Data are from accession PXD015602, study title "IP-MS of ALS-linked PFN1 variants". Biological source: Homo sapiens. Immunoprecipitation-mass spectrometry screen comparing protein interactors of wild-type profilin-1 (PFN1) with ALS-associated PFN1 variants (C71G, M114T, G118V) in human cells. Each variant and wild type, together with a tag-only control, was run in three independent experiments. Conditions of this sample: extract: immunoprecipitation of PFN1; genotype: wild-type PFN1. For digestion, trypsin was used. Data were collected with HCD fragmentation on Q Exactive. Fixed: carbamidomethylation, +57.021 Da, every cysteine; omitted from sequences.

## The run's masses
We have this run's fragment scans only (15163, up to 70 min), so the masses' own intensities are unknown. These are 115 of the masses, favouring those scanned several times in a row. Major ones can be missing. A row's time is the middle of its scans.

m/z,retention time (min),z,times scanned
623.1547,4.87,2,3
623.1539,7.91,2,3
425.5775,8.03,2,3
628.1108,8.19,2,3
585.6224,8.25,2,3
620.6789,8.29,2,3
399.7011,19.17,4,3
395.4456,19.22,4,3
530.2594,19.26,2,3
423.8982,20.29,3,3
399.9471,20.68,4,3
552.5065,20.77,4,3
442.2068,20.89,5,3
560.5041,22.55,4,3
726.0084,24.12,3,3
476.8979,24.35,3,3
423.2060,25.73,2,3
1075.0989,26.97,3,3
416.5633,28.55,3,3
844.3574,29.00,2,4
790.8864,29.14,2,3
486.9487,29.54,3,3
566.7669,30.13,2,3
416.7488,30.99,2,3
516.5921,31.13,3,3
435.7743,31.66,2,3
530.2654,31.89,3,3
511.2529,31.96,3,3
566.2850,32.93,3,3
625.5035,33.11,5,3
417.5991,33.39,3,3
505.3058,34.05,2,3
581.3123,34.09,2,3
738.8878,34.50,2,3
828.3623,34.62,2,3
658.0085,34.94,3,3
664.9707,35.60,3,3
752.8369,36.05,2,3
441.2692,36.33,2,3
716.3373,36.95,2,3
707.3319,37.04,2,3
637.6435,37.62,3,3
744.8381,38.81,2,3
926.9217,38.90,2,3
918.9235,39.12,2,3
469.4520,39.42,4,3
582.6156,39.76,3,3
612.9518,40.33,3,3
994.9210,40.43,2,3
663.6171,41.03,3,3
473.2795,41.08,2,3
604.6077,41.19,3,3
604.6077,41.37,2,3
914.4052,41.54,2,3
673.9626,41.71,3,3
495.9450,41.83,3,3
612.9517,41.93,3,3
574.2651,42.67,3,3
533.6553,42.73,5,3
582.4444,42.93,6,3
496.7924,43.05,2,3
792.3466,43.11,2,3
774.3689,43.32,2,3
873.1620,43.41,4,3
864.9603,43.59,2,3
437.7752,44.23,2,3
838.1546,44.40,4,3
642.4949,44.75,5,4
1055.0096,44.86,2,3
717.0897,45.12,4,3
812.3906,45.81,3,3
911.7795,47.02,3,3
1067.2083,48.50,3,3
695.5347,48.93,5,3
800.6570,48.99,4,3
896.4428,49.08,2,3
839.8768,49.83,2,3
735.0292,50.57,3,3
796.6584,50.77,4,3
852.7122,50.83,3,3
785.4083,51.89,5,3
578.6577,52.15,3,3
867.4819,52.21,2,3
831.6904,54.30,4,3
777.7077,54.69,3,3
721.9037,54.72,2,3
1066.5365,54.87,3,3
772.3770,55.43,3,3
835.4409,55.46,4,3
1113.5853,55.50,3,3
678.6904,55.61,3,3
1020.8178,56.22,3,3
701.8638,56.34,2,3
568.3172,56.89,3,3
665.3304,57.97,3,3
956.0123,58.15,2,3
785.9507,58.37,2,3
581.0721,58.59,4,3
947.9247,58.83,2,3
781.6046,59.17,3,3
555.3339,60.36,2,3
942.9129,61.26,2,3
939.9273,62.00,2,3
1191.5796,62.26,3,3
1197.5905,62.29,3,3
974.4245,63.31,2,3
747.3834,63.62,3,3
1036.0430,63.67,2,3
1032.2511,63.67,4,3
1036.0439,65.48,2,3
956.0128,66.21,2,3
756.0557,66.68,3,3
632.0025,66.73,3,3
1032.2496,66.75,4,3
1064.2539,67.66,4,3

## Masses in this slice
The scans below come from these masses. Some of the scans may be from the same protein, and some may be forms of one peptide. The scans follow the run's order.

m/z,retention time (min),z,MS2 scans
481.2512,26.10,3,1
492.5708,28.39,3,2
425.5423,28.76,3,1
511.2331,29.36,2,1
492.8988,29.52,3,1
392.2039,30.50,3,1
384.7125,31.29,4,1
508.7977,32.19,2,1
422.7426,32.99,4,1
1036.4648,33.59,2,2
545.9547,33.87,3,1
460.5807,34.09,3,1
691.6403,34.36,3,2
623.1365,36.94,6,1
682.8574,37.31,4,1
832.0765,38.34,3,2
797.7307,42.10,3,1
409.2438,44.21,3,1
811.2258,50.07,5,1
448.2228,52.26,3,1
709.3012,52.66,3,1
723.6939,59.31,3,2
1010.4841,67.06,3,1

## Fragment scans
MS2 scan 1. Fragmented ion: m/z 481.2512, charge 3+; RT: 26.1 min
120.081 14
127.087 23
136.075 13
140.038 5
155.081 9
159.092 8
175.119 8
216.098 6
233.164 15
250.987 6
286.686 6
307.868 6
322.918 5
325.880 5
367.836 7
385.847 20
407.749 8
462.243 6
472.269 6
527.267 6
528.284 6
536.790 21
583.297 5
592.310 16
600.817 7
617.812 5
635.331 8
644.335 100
Fragment annotation: 127.087 = a2, 155.081 = b2, 175.119 = y1, 216.098 = int. SQ, 286.686 = y4++, 407.749 = y6++, 462.243 = y11+++, 472.269 = y7++, 536.790 = y8++, 592.310 = y9-NH3++, 600.817 = y9++, 635.331 = y10-H2O++, 644.335 = y10++
Top hit: GPSQEELEIQRR
Reliability: 99%
Not ruled out: none close

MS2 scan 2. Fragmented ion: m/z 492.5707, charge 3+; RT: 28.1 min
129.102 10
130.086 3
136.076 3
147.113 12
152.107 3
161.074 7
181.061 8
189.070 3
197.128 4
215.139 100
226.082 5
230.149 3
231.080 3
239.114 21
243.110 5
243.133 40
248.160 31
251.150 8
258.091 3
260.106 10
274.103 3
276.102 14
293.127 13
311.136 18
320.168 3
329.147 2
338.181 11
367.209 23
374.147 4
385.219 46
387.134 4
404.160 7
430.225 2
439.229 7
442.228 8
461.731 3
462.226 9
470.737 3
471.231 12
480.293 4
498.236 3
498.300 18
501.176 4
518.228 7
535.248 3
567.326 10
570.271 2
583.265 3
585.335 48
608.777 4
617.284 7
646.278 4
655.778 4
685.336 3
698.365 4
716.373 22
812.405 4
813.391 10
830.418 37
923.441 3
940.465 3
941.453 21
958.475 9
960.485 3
Fragment annotation: 129.102 = y1-H2O, 130.086 = y1-NH3, 147.113 = y1, 161.074 = int. GM-CO, 189.070 = int. GM, 215.139 = a2, 230.149 = y2-H2O, 239.114 = int. HT, 243.110 = int. QN, 243.133 = b2, 248.160 = y2, 251.150 = int. IH, 258.091 = int. SGM-H2O, 260.106 = int. MQ, 274.103 = int. ESG, 276.102 = int. SGM, 320.168 = int. SIH-H2O, 338.181 = int. SIH, 367.209 = y3-H2O, 374.147 = int. MQN, 385.219 = y3, 404.160 = int. SGMQ, 439.229 = int. SIHT, 470.737 = y8-H2O++, 471.231 = y8-NH3++, 480.293 = y4-H2O, 498.300 = y4, 518.228 = b5, 567.326 = y5-H2O, 585.335 = y5, 608.777 = y11-NH3++, 617.284 = y11++, 698.365 = y6-H2O, 716.373 = y6, 812.405 = y7-H2O, 813.391 = y7-NH3, 830.418 = y7, 940.465 = y8-H2O, 941.453 = y8-NH3, 958.475 = y8
Top hit: LESGMQNMSIHTK
Reliability: 99%
Not ruled out: none close

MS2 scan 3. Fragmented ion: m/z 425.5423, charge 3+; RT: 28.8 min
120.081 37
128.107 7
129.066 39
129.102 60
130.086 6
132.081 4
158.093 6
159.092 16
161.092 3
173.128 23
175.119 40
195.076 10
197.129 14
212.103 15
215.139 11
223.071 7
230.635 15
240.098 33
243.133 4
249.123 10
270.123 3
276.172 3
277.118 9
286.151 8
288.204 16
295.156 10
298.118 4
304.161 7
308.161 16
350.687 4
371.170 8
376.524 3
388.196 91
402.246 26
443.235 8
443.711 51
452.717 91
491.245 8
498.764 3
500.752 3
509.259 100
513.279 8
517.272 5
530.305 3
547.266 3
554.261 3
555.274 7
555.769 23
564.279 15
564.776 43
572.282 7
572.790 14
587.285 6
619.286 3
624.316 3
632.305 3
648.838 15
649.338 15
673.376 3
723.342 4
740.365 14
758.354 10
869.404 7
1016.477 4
Fragment annotation: 158.093 = y1-NH3, 159.092 = imm(W), 175.119 = y1, 215.139 = int. LE-CO, 230.635 = y3++, 240.098 = b2-H2O, 243.133 = int. LE, 286.151 = y2-H2O, 295.156 = y4++, 304.161 = y2, 388.196 = y5++, 443.235 = y3-NH3, 443.711 = y6-H2O++, 452.717 = y6++, 509.259 = y7++, 564.279 = y8-H2O++, 564.776 = y8-NH3++, 572.282 = y4-NH3, 758.354 = y5-NH3
Top hit: EQLEWERER
Reliability: 99%
Not ruled out: none close

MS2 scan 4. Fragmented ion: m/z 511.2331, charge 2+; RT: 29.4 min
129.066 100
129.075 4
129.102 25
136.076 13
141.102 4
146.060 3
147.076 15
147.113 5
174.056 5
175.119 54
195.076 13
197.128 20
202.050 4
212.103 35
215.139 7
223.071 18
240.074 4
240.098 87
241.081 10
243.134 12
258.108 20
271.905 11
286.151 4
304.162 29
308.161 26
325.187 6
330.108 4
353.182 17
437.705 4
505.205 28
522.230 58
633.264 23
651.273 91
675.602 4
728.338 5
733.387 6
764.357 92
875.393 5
Fragment annotation: 175.119 = y1, 215.139 = int. LE-CO, 240.098 = b2-H2O, 241.081 = b2-NH3, 243.134 = int. LE, 258.108 = b2, 286.151 = y2-H2O, 304.162 = y2, 353.182 = b3-H2O, 437.705 = y6-H2O++, 505.205 = y3-NH3, 522.230 = y3, 633.264 = y4-H2O, 651.273 = y4, 764.357 = y5, 875.393 = y6-NH3
Top hit: EQLEW(+31.99)ER
Reliability: 90%
Not ruled out: none close

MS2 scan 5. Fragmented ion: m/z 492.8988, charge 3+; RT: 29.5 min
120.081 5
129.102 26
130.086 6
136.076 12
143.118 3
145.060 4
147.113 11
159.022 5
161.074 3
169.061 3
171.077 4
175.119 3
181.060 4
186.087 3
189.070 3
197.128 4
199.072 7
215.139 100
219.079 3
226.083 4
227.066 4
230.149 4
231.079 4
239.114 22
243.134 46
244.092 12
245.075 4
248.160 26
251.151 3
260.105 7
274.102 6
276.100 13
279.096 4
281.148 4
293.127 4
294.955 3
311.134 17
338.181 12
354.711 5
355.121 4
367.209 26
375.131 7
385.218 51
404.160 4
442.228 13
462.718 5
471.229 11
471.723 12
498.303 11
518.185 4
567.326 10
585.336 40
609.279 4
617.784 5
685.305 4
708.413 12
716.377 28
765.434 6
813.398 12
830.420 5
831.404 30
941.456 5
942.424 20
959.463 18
Relative to scan 2, this peptide measures about 0.98 Da heavier. Recurring here: scan 2's b2, y1, y2, y3, y4, y5 and y6. Shifted by that mass, divided by the ion's charge: scan 2's y7 to 831.404, y8 to 959.463, y11++ to 617.784.
Fragment annotation: 129.102 = y1-H2O, 130.086 = y1-NH3, 145.060 = int. SG, 147.113 = y1, 161.074 = int. GM-CO, 189.070 = int. GM, 215.139 = a2, 219.079 = int. MS, 230.149 = y2-H2O, 239.114 = int. HT, 243.134 = b2, 244.092 = int. QN(+0.98), 248.160 = y2, 251.151 = int. IH, 260.105 = int. MQ, 274.102 = int. ESG, 276.100 = int. SGM, 338.181 = int. SIH, 367.209 = y3-H2O, 375.131 = int. MQN(+0.98), 385.218 = y3, 404.160 = int. SGMQ, 471.229 = y8-H2O++, 471.723 = y8-NH3++, 498.303 = y4, 567.326 = y5-H2O, 585.336 = y5, 617.784 = y11++, 716.377 = y6, 813.398 = y7-H2O, 831.404 = y7, 941.456 = y8-H2O, 959.463 = y8
Top hit: LESGMQN(+0.98)MSIHTK
Reliability: 80%
Not ruled out: LESGMQ(+0.98)NMSIHTK (confidence 20%)

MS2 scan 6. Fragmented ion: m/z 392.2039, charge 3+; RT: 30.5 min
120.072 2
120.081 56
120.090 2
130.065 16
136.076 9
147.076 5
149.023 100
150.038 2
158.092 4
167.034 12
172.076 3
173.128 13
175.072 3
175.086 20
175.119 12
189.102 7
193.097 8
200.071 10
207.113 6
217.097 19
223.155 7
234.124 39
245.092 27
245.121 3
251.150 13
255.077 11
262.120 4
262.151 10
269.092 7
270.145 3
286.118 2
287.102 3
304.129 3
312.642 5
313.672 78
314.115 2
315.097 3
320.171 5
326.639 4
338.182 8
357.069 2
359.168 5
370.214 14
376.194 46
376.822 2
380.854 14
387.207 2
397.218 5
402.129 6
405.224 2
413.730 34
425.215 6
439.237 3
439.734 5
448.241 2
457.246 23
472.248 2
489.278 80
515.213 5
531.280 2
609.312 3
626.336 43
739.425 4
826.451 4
Fragment annotation: 120.081 = imm(F), 147.076 = int. SS-CO, 158.092 = y1-NH3, 175.072 = int. SS, 175.119 = y1, 223.155 = int. LH-CO, 234.124 = a2, 245.092 = b2-NH3, 245.121 = y2-NH3, 251.150 = int. LH, 262.120 = b2, 262.151 = y2, 313.672 = y5++, 320.171 = int. SLH-H2O, 338.182 = int. SLH, 359.168 = y3-NH3, 370.214 = y6++, 376.194 = y3, 413.730 = y7++, 425.215 = int. SSLH, 448.241 = y8-H2O++, 457.246 = y8++, 472.248 = y4-NH3, 489.278 = y4, 609.312 = y5-NH3, 626.336 = y5, 739.425 = y6, 826.451 = y7
Top hit: NFSSLHLNSR
Reliability: 99%
Not ruled out: none close

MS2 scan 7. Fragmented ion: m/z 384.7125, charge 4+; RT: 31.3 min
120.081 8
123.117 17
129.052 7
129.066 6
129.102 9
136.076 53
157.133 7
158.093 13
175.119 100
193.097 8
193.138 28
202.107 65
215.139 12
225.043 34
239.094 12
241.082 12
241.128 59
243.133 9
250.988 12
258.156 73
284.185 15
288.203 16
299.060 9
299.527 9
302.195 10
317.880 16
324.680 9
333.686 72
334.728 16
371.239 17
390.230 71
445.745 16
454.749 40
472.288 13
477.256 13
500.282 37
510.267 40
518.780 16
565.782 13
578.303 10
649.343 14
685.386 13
Fragment annotation: 136.076 = imm(Y), 158.093 = y1-NH3, 175.119 = y1, 215.139 = int. LE-CO, 241.128 = b2-NH3, 243.133 = int. LE, 258.156 = b2, 324.680 = y5-H2O++, 333.686 = y5++, 371.239 = b3, 390.230 = y6++, 445.745 = y7-H2O++, 454.749 = y7++, 472.288 = a4, 477.256 = y3-NH3, 500.282 = b4, 510.267 = y8-NH3++, 518.780 = y8++, 578.303 = y4-NH3, 649.343 = y5-NH3
Top hit: TRLEQEIATYRR
Reliability: 99%
Not ruled out: none close

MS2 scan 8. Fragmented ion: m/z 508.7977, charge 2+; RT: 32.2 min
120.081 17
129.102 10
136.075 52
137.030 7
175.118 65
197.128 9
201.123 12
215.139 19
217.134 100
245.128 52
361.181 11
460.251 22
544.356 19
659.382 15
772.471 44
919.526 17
Fragment annotation: 120.081 = imm(F), 175.118 = y1, 217.134 = a2, 245.128 = b2, 544.356 = y4, 659.382 = y5, 772.471 = y6, 919.526 = y7
Top hit: PFLDIQKR
Reliability: 99%
Not ruled out: none close

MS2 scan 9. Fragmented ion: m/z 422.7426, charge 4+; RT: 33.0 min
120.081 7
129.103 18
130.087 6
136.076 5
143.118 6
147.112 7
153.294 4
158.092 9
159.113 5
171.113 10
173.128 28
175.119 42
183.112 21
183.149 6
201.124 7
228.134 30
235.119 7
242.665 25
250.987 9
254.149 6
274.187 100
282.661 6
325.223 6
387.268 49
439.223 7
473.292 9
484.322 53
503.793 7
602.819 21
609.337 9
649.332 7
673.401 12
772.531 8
Fragment annotation: 158.092 = y1-NH3, 173.128 = int. SI-CO, 175.119 = y1, 183.112 = int. SI-H2O, 201.124 = int. SI, 228.134 = b2, 235.119 = int. PH, 242.665 = y4++, 274.187 = y2, 387.268 = y3, 484.322 = y4, 602.819 = b11++, 649.332 = int. PHSIVD
Top hit: LNAEKPHSIVDPLVR
Reliability: 90%
Not ruled out: none close

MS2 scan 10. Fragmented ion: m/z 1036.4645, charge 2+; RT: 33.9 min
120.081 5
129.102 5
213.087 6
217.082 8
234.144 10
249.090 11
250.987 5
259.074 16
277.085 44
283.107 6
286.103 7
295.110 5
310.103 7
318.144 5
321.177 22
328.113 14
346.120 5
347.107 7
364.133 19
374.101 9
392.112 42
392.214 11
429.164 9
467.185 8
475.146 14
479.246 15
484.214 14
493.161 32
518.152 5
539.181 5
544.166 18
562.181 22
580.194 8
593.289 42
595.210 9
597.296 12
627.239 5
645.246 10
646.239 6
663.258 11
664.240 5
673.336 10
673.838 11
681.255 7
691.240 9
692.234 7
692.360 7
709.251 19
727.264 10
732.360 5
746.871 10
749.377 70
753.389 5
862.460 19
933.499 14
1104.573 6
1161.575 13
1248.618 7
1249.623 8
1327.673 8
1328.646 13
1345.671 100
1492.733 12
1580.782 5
Fragment annotation: 120.081 = imm(F), 129.102 = y1-H2O, 213.087 = b2-CH4SO, 217.082 = int. DT, 234.144 = y2, 249.090 = a2, 259.074 = b2-H2O, 277.085 = b2, 321.177 = y3, 328.113 = b3-CH4SO, 374.101 = b3-H2O, 392.112 = b3, 392.214 = y4, 429.164 = b4-CH4SO, 475.146 = b4-H2O, 479.246 = y5, 484.214 = int. PSGGNA, 493.161 = b4, 562.181 = b5-H2O, 580.194 = b5, 593.289 = y6, 663.258 = b6-CH4SO, 673.336 = y15++, 673.838 = y15++ M+1, 692.360 = y7, 709.251 = b6-H2O, 727.264 = b6, 732.360 = y8-NH3, 746.871 = y16++, 749.377 = y8, 862.460 = y9, 933.499 = y10, 1104.573 = y12, 1161.575 = y13, 1248.618 = y14, 1249.623 = y14 M+1, 1327.673 = y15-H2O, 1328.646 = y15-NH3, 1345.671 = y15, 1492.733 = y16
Top hit: M(+15.99)EDTSFPSGGNAIGVNSASSK
Reliability: 99%
Not ruled out: none close

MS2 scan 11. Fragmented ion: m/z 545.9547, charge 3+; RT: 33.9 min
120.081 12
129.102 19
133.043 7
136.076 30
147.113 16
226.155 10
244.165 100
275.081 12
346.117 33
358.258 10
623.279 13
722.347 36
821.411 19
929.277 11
Fragment annotation: 129.102 = y1-H2O, 133.043 = imm(C(cam)), 147.113 = y1, 226.155 = y2-H2O, 244.165 = y2, 275.081 = int. NC, 346.117 = int. NCA, 623.279 = b5, 722.347 = b6, 821.411 = b7
Top hit: IQ(+0.98)DHQVVINCAIPK
Reliability: 45%
Not ruled out: IQDHQ(+0.98)VVINCAIPK (confidence 45%)

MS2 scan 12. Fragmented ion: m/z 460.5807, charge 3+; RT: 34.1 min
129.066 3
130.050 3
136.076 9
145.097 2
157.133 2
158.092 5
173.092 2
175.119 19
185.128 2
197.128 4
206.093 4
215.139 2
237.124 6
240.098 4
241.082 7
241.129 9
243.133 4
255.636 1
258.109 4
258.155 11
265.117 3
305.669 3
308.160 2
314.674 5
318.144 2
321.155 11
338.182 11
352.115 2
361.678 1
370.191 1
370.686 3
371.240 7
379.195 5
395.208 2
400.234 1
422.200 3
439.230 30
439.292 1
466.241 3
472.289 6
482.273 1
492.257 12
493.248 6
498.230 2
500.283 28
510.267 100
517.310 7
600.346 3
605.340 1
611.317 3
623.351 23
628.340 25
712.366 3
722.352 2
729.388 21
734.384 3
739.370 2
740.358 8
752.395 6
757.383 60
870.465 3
Against scan 7, this peptide measures about 156.10 Da lighter. Recurring here: that scan's b2, b3, b4 and y1. Shifted by that mass, divided by the ion's charge: scan 7's y5++ to 255.636 (y4++ here).
Fragment annotation: 136.076 = imm(Y), 145.097 = int. AT-CO, 157.133 = int. IA-CO, 158.092 = y1-NH3, 173.092 = int. AT, 175.119 = y1, 185.128 = int. IA, 215.139 = int. LE-CO, 237.124 = int. TY-CO, 240.098 = int. EQ-H2O, 241.129 = b2-NH3, 243.133 = int. LE, 255.636 = y4++, 258.109 = int. EQ, 258.155 = b2, 265.117 = int. TY, 305.669 = b5-H2O++, 314.674 = b5++, 321.155 = y2-NH3, 338.182 = y2, 370.191 = b6-H2O++, 370.686 = b6-NH3++, 371.240 = b3, 379.195 = b6++, 422.200 = y3-NH3, 439.230 = y3, 472.289 = a4, 482.273 = b4-H2O, 492.257 = y4-H2O, 500.283 = b4, 510.267 = y4, 600.346 = a5, 605.340 = y5-H2O, 611.317 = b5-NH3, 623.351 = y5, 628.340 = b5, 729.388 = a6, 734.384 = y6-H2O, 739.370 = b6-H2O, 740.358 = b6-NH3, 752.395 = y6, 757.383 = b6, 870.465 = b7
Top hit: TRLEQEIATYR
Reliability: 99%
Not ruled out: none close

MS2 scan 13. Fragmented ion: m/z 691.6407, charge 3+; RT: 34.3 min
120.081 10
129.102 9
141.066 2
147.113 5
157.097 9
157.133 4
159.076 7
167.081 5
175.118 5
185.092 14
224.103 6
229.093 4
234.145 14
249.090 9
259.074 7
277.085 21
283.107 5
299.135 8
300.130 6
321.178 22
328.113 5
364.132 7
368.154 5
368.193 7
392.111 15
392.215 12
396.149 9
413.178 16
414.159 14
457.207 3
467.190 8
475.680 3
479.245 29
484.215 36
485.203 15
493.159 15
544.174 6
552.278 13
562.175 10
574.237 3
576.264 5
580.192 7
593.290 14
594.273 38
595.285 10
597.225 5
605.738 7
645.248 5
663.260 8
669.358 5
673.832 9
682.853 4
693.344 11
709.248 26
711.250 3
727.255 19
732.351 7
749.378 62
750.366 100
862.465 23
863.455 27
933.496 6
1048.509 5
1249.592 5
Against scan 10, this peptide measures about 0.99 Da heavier. Shared peaks include that scan's b3, b4, b5, b6, y2, y3, y4 and y5. Shifted by that mass: scan 10's y6 to 594.273, y7 to 693.344, y8 to 750.366, y9 to 863.455, y14 to 1249.592.
Fragment annotation: 120.081 = imm(F), 129.102 = y1-H2O, 141.066 = int. SA-H2O, 147.113 = y1, 157.097 = int. GV, 159.076 = int. SA, 167.081 = int. PS-H2O, 185.092 = int. PS, 229.093 = int. GGN, 234.145 = y2, 249.090 = a2, 259.074 = b2-H2O, 277.085 = b2, 299.135 = int. PSGG, 300.130 = int. GGNA, 321.178 = y3, 328.113 = b3-CH4SO, 392.111 = b3, 392.215 = y4, 413.178 = int. PSGGN, 479.245 = y5, 484.215 = int. PSGGNA, 493.159 = b4, 562.175 = b5-H2O, 576.264 = y6-H2O, 580.192 = b5, 594.273 = y6, 663.260 = b6-CH4SO, 673.832 = y15++, 693.344 = y7, 709.248 = b6-H2O, 727.255 = b6, 732.351 = y8-H2O, 750.366 = y8, 863.455 = y9, 1048.509 = y11, 1249.592 = y14
Top hit: M(+15.99)EDTSFPSGGNAIGVN(+0.98)SASSK
Reliability: 80%
Not ruled out: M(+15.99)EDTSFPSGGN(+0.98)AIGVNSASSK (confidence 15%)

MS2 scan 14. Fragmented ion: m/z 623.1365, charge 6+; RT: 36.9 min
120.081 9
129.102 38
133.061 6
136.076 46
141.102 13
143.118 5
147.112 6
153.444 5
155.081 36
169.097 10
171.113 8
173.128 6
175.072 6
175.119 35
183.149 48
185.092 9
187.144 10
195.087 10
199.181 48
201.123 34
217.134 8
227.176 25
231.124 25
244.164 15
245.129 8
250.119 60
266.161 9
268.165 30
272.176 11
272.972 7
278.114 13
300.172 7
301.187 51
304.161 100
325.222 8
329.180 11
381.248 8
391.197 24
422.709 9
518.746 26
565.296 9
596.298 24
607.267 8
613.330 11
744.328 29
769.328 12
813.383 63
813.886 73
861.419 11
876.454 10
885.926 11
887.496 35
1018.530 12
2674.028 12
Fragment annotation: nothing assigned
Top hit: no reliable match

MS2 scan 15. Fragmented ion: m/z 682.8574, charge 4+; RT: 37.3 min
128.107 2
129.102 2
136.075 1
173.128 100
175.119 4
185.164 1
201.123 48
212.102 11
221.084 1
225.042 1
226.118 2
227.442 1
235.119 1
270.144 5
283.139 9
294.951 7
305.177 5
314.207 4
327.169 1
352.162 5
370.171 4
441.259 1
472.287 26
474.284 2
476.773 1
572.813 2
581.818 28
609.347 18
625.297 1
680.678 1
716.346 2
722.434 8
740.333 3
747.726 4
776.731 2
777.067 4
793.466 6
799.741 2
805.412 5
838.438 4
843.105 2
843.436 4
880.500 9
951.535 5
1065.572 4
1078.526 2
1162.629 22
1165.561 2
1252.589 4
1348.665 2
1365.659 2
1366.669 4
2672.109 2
Fragment annotation: 173.128 = a2, 175.119 = y1, 201.123 = b2, 212.102 = int. PN, 235.119 = int. HP, 283.139 = int. PNA, 305.177 = y5++, 314.207 = b3, 370.171 = int. PNAS, 472.287 = y4, 572.813 = y11-H2O++, 581.818 = y11++, 609.347 = y5, 722.434 = y6, 747.726 = y21+++, 776.731 = y22+++, 777.067 = y22+++ M+1, 793.466 = y7, 838.438 = y16++, 843.436 = y24+++, 880.500 = y8, 951.535 = y9, 1065.572 = y10, 1162.629 = y11
Top hit: TVLSSSLNNHPQ(+0.98)TSVPNASALHPSLR
Reliability: 65%
Not ruled out: TVLSSSLNNHPQTSVPNASALHPSLR at M+1 (confidence 10%); TVLSSSLNN(+0.98)HPQTSVPNASALHPSLR (confidence 5%); TVLSSSLN(+0.98)NHPQTSVPNASALHPSLR (confidence 5%)

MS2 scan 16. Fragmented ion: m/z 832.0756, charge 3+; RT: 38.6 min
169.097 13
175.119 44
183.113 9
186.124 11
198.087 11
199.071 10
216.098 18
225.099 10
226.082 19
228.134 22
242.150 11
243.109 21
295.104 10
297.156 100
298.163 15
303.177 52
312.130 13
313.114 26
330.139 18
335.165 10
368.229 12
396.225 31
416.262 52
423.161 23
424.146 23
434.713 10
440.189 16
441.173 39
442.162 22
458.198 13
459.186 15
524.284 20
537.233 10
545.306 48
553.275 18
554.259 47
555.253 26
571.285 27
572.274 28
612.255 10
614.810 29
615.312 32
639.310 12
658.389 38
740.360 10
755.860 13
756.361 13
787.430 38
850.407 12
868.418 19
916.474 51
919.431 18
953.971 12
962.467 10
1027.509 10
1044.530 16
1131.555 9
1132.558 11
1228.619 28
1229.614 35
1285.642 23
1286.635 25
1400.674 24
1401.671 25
Fragment annotation: 169.097 = int. PA, 175.119 = y1, 198.087 = int. SQ-H2O, 216.098 = int. SQ, 225.099 = b2-H2O, 226.082 = b2-NH3, 228.134 = int. VQ, 242.150 = int. QL, 243.109 = b2, 303.177 = y2, 312.130 = b3-H2O, 313.114 = b3-NH3, 330.139 = b3, 416.262 = y3, 440.189 = b4-H2O, 441.173 = b4-NH3, 458.198 = b4, 545.306 = y4, 553.275 = b5-H2O, 554.259 = b5-NH3, 571.285 = b5, 614.810 = y10++, 615.312 = y10++ M+1, 639.310 = int. PAQ(+0.98)VQN, 658.389 = y5, 755.860 = y13-NH3++, 756.361 = y13-NH3++ M+1, 787.430 = y6, 850.407 = b8-H2O, 868.418 = b8, 916.474 = y7, 953.971 = y17-NH3++, 962.467 = y17++, 1027.509 = y8-NH3, 1044.530 = y8, 1131.555 = y9, 1132.558 = y9 M+1, 1228.619 = y10, 1229.614 = y10 M+1, 1285.642 = y11, 1286.635 = y11 M+1
Top hit: QNSQLPAQ(+0.98)VQNGPSQEELEIQR
Reliability: 45%
Not ruled out: QNSQLPAQVQN(+0.98)GPSQEELEIQR (confidence 35%)

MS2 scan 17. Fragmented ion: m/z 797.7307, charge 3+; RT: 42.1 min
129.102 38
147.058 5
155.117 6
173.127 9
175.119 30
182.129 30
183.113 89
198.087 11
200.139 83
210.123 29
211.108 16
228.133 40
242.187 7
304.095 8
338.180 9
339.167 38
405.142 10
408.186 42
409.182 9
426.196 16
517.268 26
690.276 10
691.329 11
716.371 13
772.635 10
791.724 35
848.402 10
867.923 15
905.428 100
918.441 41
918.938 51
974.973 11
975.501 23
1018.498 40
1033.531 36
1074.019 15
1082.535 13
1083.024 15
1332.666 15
Fragment annotation: 175.119 = y1, 200.139 = a2, 210.123 = b2-H2O, 211.108 = b2-NH3, 228.133 = b2, 242.187 = int. LK, 304.095 = int. CE(+14.02), 338.180 = b3-H2O, 339.167 = b3-NH3, 405.142 = int. TCE(+14.02), 426.196 = b4-NH3, 517.268 = y9++, 716.371 = y13++, 791.724 = precursor-H2O+++, 848.402 = y7, 867.923 = y15++, 905.428 = y8, 918.441 = y16++, 918.938 = y16++ M+1, 974.973 = y17++, 1018.498 = y18++, 1033.531 = y9, 1074.019 = y19-NH3++, 1082.535 = y19++, 1332.666 = y12
Top hit: QVQSLTCE(+14.02)VDALKGTNESLER
Reliability: 90%
Not ruled out: none close

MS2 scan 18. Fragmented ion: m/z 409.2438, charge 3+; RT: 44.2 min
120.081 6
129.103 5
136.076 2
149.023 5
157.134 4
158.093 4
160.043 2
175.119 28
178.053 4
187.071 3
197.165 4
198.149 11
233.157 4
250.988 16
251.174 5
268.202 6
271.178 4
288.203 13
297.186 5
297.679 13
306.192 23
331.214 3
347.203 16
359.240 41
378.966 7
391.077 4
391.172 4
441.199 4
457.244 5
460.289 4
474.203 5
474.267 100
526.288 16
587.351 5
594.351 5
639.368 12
Fragment annotation: 158.093 = y1-NH3, 175.119 = y1, 187.071 = int. DA, 251.174 = b2-NH3, 268.202 = b2, 271.178 = y2-NH3, 288.203 = y2, 359.240 = y3, 457.244 = y4-NH3, 474.267 = y4, 526.288 = b4, 587.351 = y5, 639.368 = b5
Top hit: (+26.02)-LKEELIDAIR
Reliability: 85%
Not ruled out: none close

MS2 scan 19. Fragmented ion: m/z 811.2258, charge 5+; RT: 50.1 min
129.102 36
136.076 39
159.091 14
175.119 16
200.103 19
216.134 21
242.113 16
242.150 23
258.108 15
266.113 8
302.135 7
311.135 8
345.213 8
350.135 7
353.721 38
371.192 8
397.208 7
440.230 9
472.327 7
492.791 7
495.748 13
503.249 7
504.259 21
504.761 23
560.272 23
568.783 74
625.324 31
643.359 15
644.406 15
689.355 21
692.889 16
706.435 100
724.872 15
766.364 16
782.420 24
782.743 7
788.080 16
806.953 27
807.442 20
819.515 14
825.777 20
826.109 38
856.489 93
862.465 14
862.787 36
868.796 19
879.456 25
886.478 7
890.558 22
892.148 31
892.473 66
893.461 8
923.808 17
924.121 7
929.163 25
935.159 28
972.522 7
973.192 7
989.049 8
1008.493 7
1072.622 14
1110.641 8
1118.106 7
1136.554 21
Fragment annotation: 175.119 = y1, 200.103 = int. QA, 216.134 = int. SK, 242.150 = int. IQ, 258.108 = int. QE, 302.135 = int. DVS, 371.192 = int. EIQ, 440.230 = b7++, 492.791 = y9++, 495.748 = b8-NH3++, 504.259 = b8++, 504.761 = b8++ M+1, 560.272 = b9-NH3++, 568.783 = b9++, 625.324 = b10++, 643.359 = y12++, 644.406 = y6, 689.355 = b11++, 692.889 = y13++, 724.872 = b12++, 766.364 = b6, 788.080 = y21+++, 806.953 = y15++, 825.777 = y22+++, 826.109 = y22+++ M+1, 856.489 = y8, 862.465 = y16-NH3++, 879.456 = b7, 892.148 = y24+++, 972.522 = y26+++, 989.049 = y18++, 1136.554 = b9
Top hit: KLHEEEIQELQAQIQEQHVQIDVDVSKPDLTAALR at M+1
Reliability: 60%
Not ruled out: KLHEEEIQELQAQIQ(+0.98)EQHVQIDVDVSKPDLTAALR (confidence 10%); KLHEEEIQELQAQIQEQ(+0.98)HVQIDVDVSKPDLTAALR (confidence 5%); KLHEEEIQELQAQ(+0.98)IQEQHVQIDVDVSKPDLTAALR (confidence 5%)

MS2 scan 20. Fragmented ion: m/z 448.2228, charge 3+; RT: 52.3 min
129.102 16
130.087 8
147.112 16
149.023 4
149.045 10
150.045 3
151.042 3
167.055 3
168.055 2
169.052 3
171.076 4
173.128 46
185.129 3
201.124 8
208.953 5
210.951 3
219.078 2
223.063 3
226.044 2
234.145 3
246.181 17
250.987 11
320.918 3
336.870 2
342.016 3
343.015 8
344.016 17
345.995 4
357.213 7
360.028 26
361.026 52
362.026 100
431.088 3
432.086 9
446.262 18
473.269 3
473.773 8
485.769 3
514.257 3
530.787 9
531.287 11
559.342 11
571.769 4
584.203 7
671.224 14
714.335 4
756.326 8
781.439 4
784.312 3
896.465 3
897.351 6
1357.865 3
Fragment annotation: 129.102 = y1-H2O, 130.087 = y1-NH3, 147.112 = y1, 173.128 = a2, 201.124 = b2, 246.181 = y2, 357.213 = y3-H2O, 446.262 = y4, 514.257 = y9++, 559.342 = y5, 571.769 = y10++, 584.203 = b5, 671.224 = b6, 784.312 = b7, 896.465 = y8
Top hit: SLDMDSIIAEVK + a sodium ion in place of a proton (+21.982 Da) (site open)
Reliability: 90%
Not ruled out: none close

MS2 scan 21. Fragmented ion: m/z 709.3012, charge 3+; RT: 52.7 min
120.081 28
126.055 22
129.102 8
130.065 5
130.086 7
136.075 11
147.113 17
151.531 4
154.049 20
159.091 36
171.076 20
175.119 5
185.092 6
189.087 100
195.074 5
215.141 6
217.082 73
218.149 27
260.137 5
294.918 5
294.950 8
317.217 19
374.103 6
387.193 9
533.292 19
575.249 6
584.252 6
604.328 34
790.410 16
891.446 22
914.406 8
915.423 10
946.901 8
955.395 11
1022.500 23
Fragment annotation: 129.102 = y1-H2O, 130.086 = y1-NH3, 147.113 = y1, 159.091 = imm(W), 189.087 = a2, 217.082 = b2, 218.149 = y2, 317.217 = y3, 387.193 = y7-NH3++, 533.292 = y5, 604.328 = y6, 790.410 = y7, 891.446 = y8, 946.901 = y16-NH3++, 955.395 = y16++, 1022.500 = y9
Top hit: SEEM(+15.99)DMDHIMTWATDVAK
Reliability: 55%
Not ruled out: SEEMDM(+15.99)DHIMTWATDVAK (confidence 40%)

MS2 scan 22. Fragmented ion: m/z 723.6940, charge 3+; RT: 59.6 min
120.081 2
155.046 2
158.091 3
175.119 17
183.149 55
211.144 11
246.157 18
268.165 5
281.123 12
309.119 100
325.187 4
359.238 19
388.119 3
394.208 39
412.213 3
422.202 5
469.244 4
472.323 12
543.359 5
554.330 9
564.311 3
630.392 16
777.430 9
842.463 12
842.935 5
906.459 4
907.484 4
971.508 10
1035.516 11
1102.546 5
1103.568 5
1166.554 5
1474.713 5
Fragment annotation: 155.046 = b2, 158.091 = y1-NH3, 175.119 = y1, 183.149 = int. PL-CO, 211.144 = int. PL, 246.157 = y2, 268.165 = int. GPL, 281.123 = a4, 309.119 = b4, 325.187 = int. PLGG, 359.238 = y3, 394.208 = a5, 422.202 = b5, 472.323 = y4, 543.359 = y5, 630.392 = y6, 777.430 = y7, 906.459 = y8, 971.508 = y9-CH4SO, 1035.516 = y9, 1166.554 = y10
Top hit: GN(-17.03)GPLPLGGSGLMEEM(+15.99)SALLAR
Reliability: 70%
Not ruled out: none close

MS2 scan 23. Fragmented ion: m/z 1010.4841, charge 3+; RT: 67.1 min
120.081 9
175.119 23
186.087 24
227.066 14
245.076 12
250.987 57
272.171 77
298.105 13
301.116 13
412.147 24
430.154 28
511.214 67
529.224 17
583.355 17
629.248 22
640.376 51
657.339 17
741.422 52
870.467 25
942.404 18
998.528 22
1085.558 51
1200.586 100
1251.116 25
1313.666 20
Fragment annotation: 120.081 = imm(F), 175.119 = y1, 186.087 = int. AN, 227.066 = b2-H2O, 245.076 = b2, 272.171 = y2, 298.105 = b3-H2O, 301.116 = int. DAN, 412.147 = b4-H2O, 430.154 = b4, 511.214 = b5-H2O, 529.224 = b5, 583.355 = y5, 640.376 = y6, 657.339 = y12++, 741.422 = y7, 870.467 = y8, 998.528 = y9, 1085.558 = y10, 1200.586 = y11, 1251.116 = y23++, 1313.666 = y12
Top hit: EDANVFASAMMHALEVLN(+0.98)SQETGPTLPR
Reliability: 90%
Not ruled out: none close

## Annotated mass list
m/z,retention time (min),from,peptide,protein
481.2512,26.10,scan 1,GPSQEELEIQRR,ENAH
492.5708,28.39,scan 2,LESGMQNMSIHTK,KRT8 (or a close relative)
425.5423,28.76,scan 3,EQLEWERER,ENAH
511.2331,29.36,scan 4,EQLEW(+31.99)ER,ENAH
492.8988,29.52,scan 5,LESGMQN(+0.98)MSIHTK (site uncertain),KRT8 (or a close relative)
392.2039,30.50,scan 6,NFSSLHLNSR,MAP3K20
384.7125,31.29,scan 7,TRLEQEIATYRR,"KRT14 (or a close relative), a contaminant"
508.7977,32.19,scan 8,PFLDIQKR,NDUFS5
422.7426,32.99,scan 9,LNAEKPHSIVDPLVR,PLCD3
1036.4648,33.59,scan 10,M(+15.99)EDTSFPSGGNAIGVNSASSK,ENAH
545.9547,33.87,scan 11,IQ(+0.98)DHQVVINCAIPK (site uncertain),ENAH
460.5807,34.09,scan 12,TRLEQEIATYR,"KRT14 (or a close relative), a contaminant"
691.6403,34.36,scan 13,M(+15.99)EDTSFPSGGNAIGVN(+0.98)SASSK (site uncertain),ENAH
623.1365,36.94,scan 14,no label,-
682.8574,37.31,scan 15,TVLSSSLNNHPQ(+0.98)TSVPNASALHPSLR (modification uncertain),CRTC3
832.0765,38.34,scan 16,QNSQLPAQ(+0.98)VQNGPSQEELEIQR (only a guess),"ENAH, if the peptide is right"
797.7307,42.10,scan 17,QVQSLTCE(+14.02)VDALKGTNESLER,VIM
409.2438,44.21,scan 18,(+26.02)-LKEELIDAIR,ENAH
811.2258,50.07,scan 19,KLHEEEIQELQAQIQEQHVQIDVDVSKPDLTAALR at M+1 (modification uncertain),VIM
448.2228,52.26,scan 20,"SLDMDSIIAEVK and a sodium ion in place of a proton (+21.982 Da), position not fixed by the fragments",KRT8 (or a close relative)
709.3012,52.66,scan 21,SEEM(+15.99)DMDHIMTWATDVAK (site uncertain),MAP3K20
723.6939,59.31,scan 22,GN(-17.03)GPLPLGGSGLMEEM(+15.99)SALLAR (uncertain),"ENAH, if the peptide is right"
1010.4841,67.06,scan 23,EDANVFASAMMHALEVLN(+0.98)SQETGPTLPR,ENAH

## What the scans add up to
- Scans 1, 3, 4, 10, 11, 13, 18 and 23: 7 peptides of Protein enabled homolog (ENAH, Q8N8S7). These scans cover residues 53-66, 95-122, 134-145, 254-262, 407-427 and 573-582 of its 591 residues. Scans 16 and 22 may belong here too.
- Scans 2, 5 and 20: 2 peptides of Keratin, type II cytoskeletal 8 (KRT8, P05787). These scans cover residues 253-264 and 402-414 of its 483 residues.
- Scans 6 and 21: 2 peptides of Mitogen-activated protein kinase kinase kinase 20 (MAP3K20, Q9NYL2). These scans cover residues 99-116 and 646-655 of its 800 residues.
- Scans 7 and 12: 2 peptides of Keratin, type I cytoskeletal 14 (KRT14, P02533), a common contaminant. These scans cover residues 406-417 of its 472 residues. Each could also come from a close relative.
- Scans 17 and 19: 2 peptides of Vimentin (VIM, P08670). These scans cover residues 236-270 and 322-342 of its 466 residues.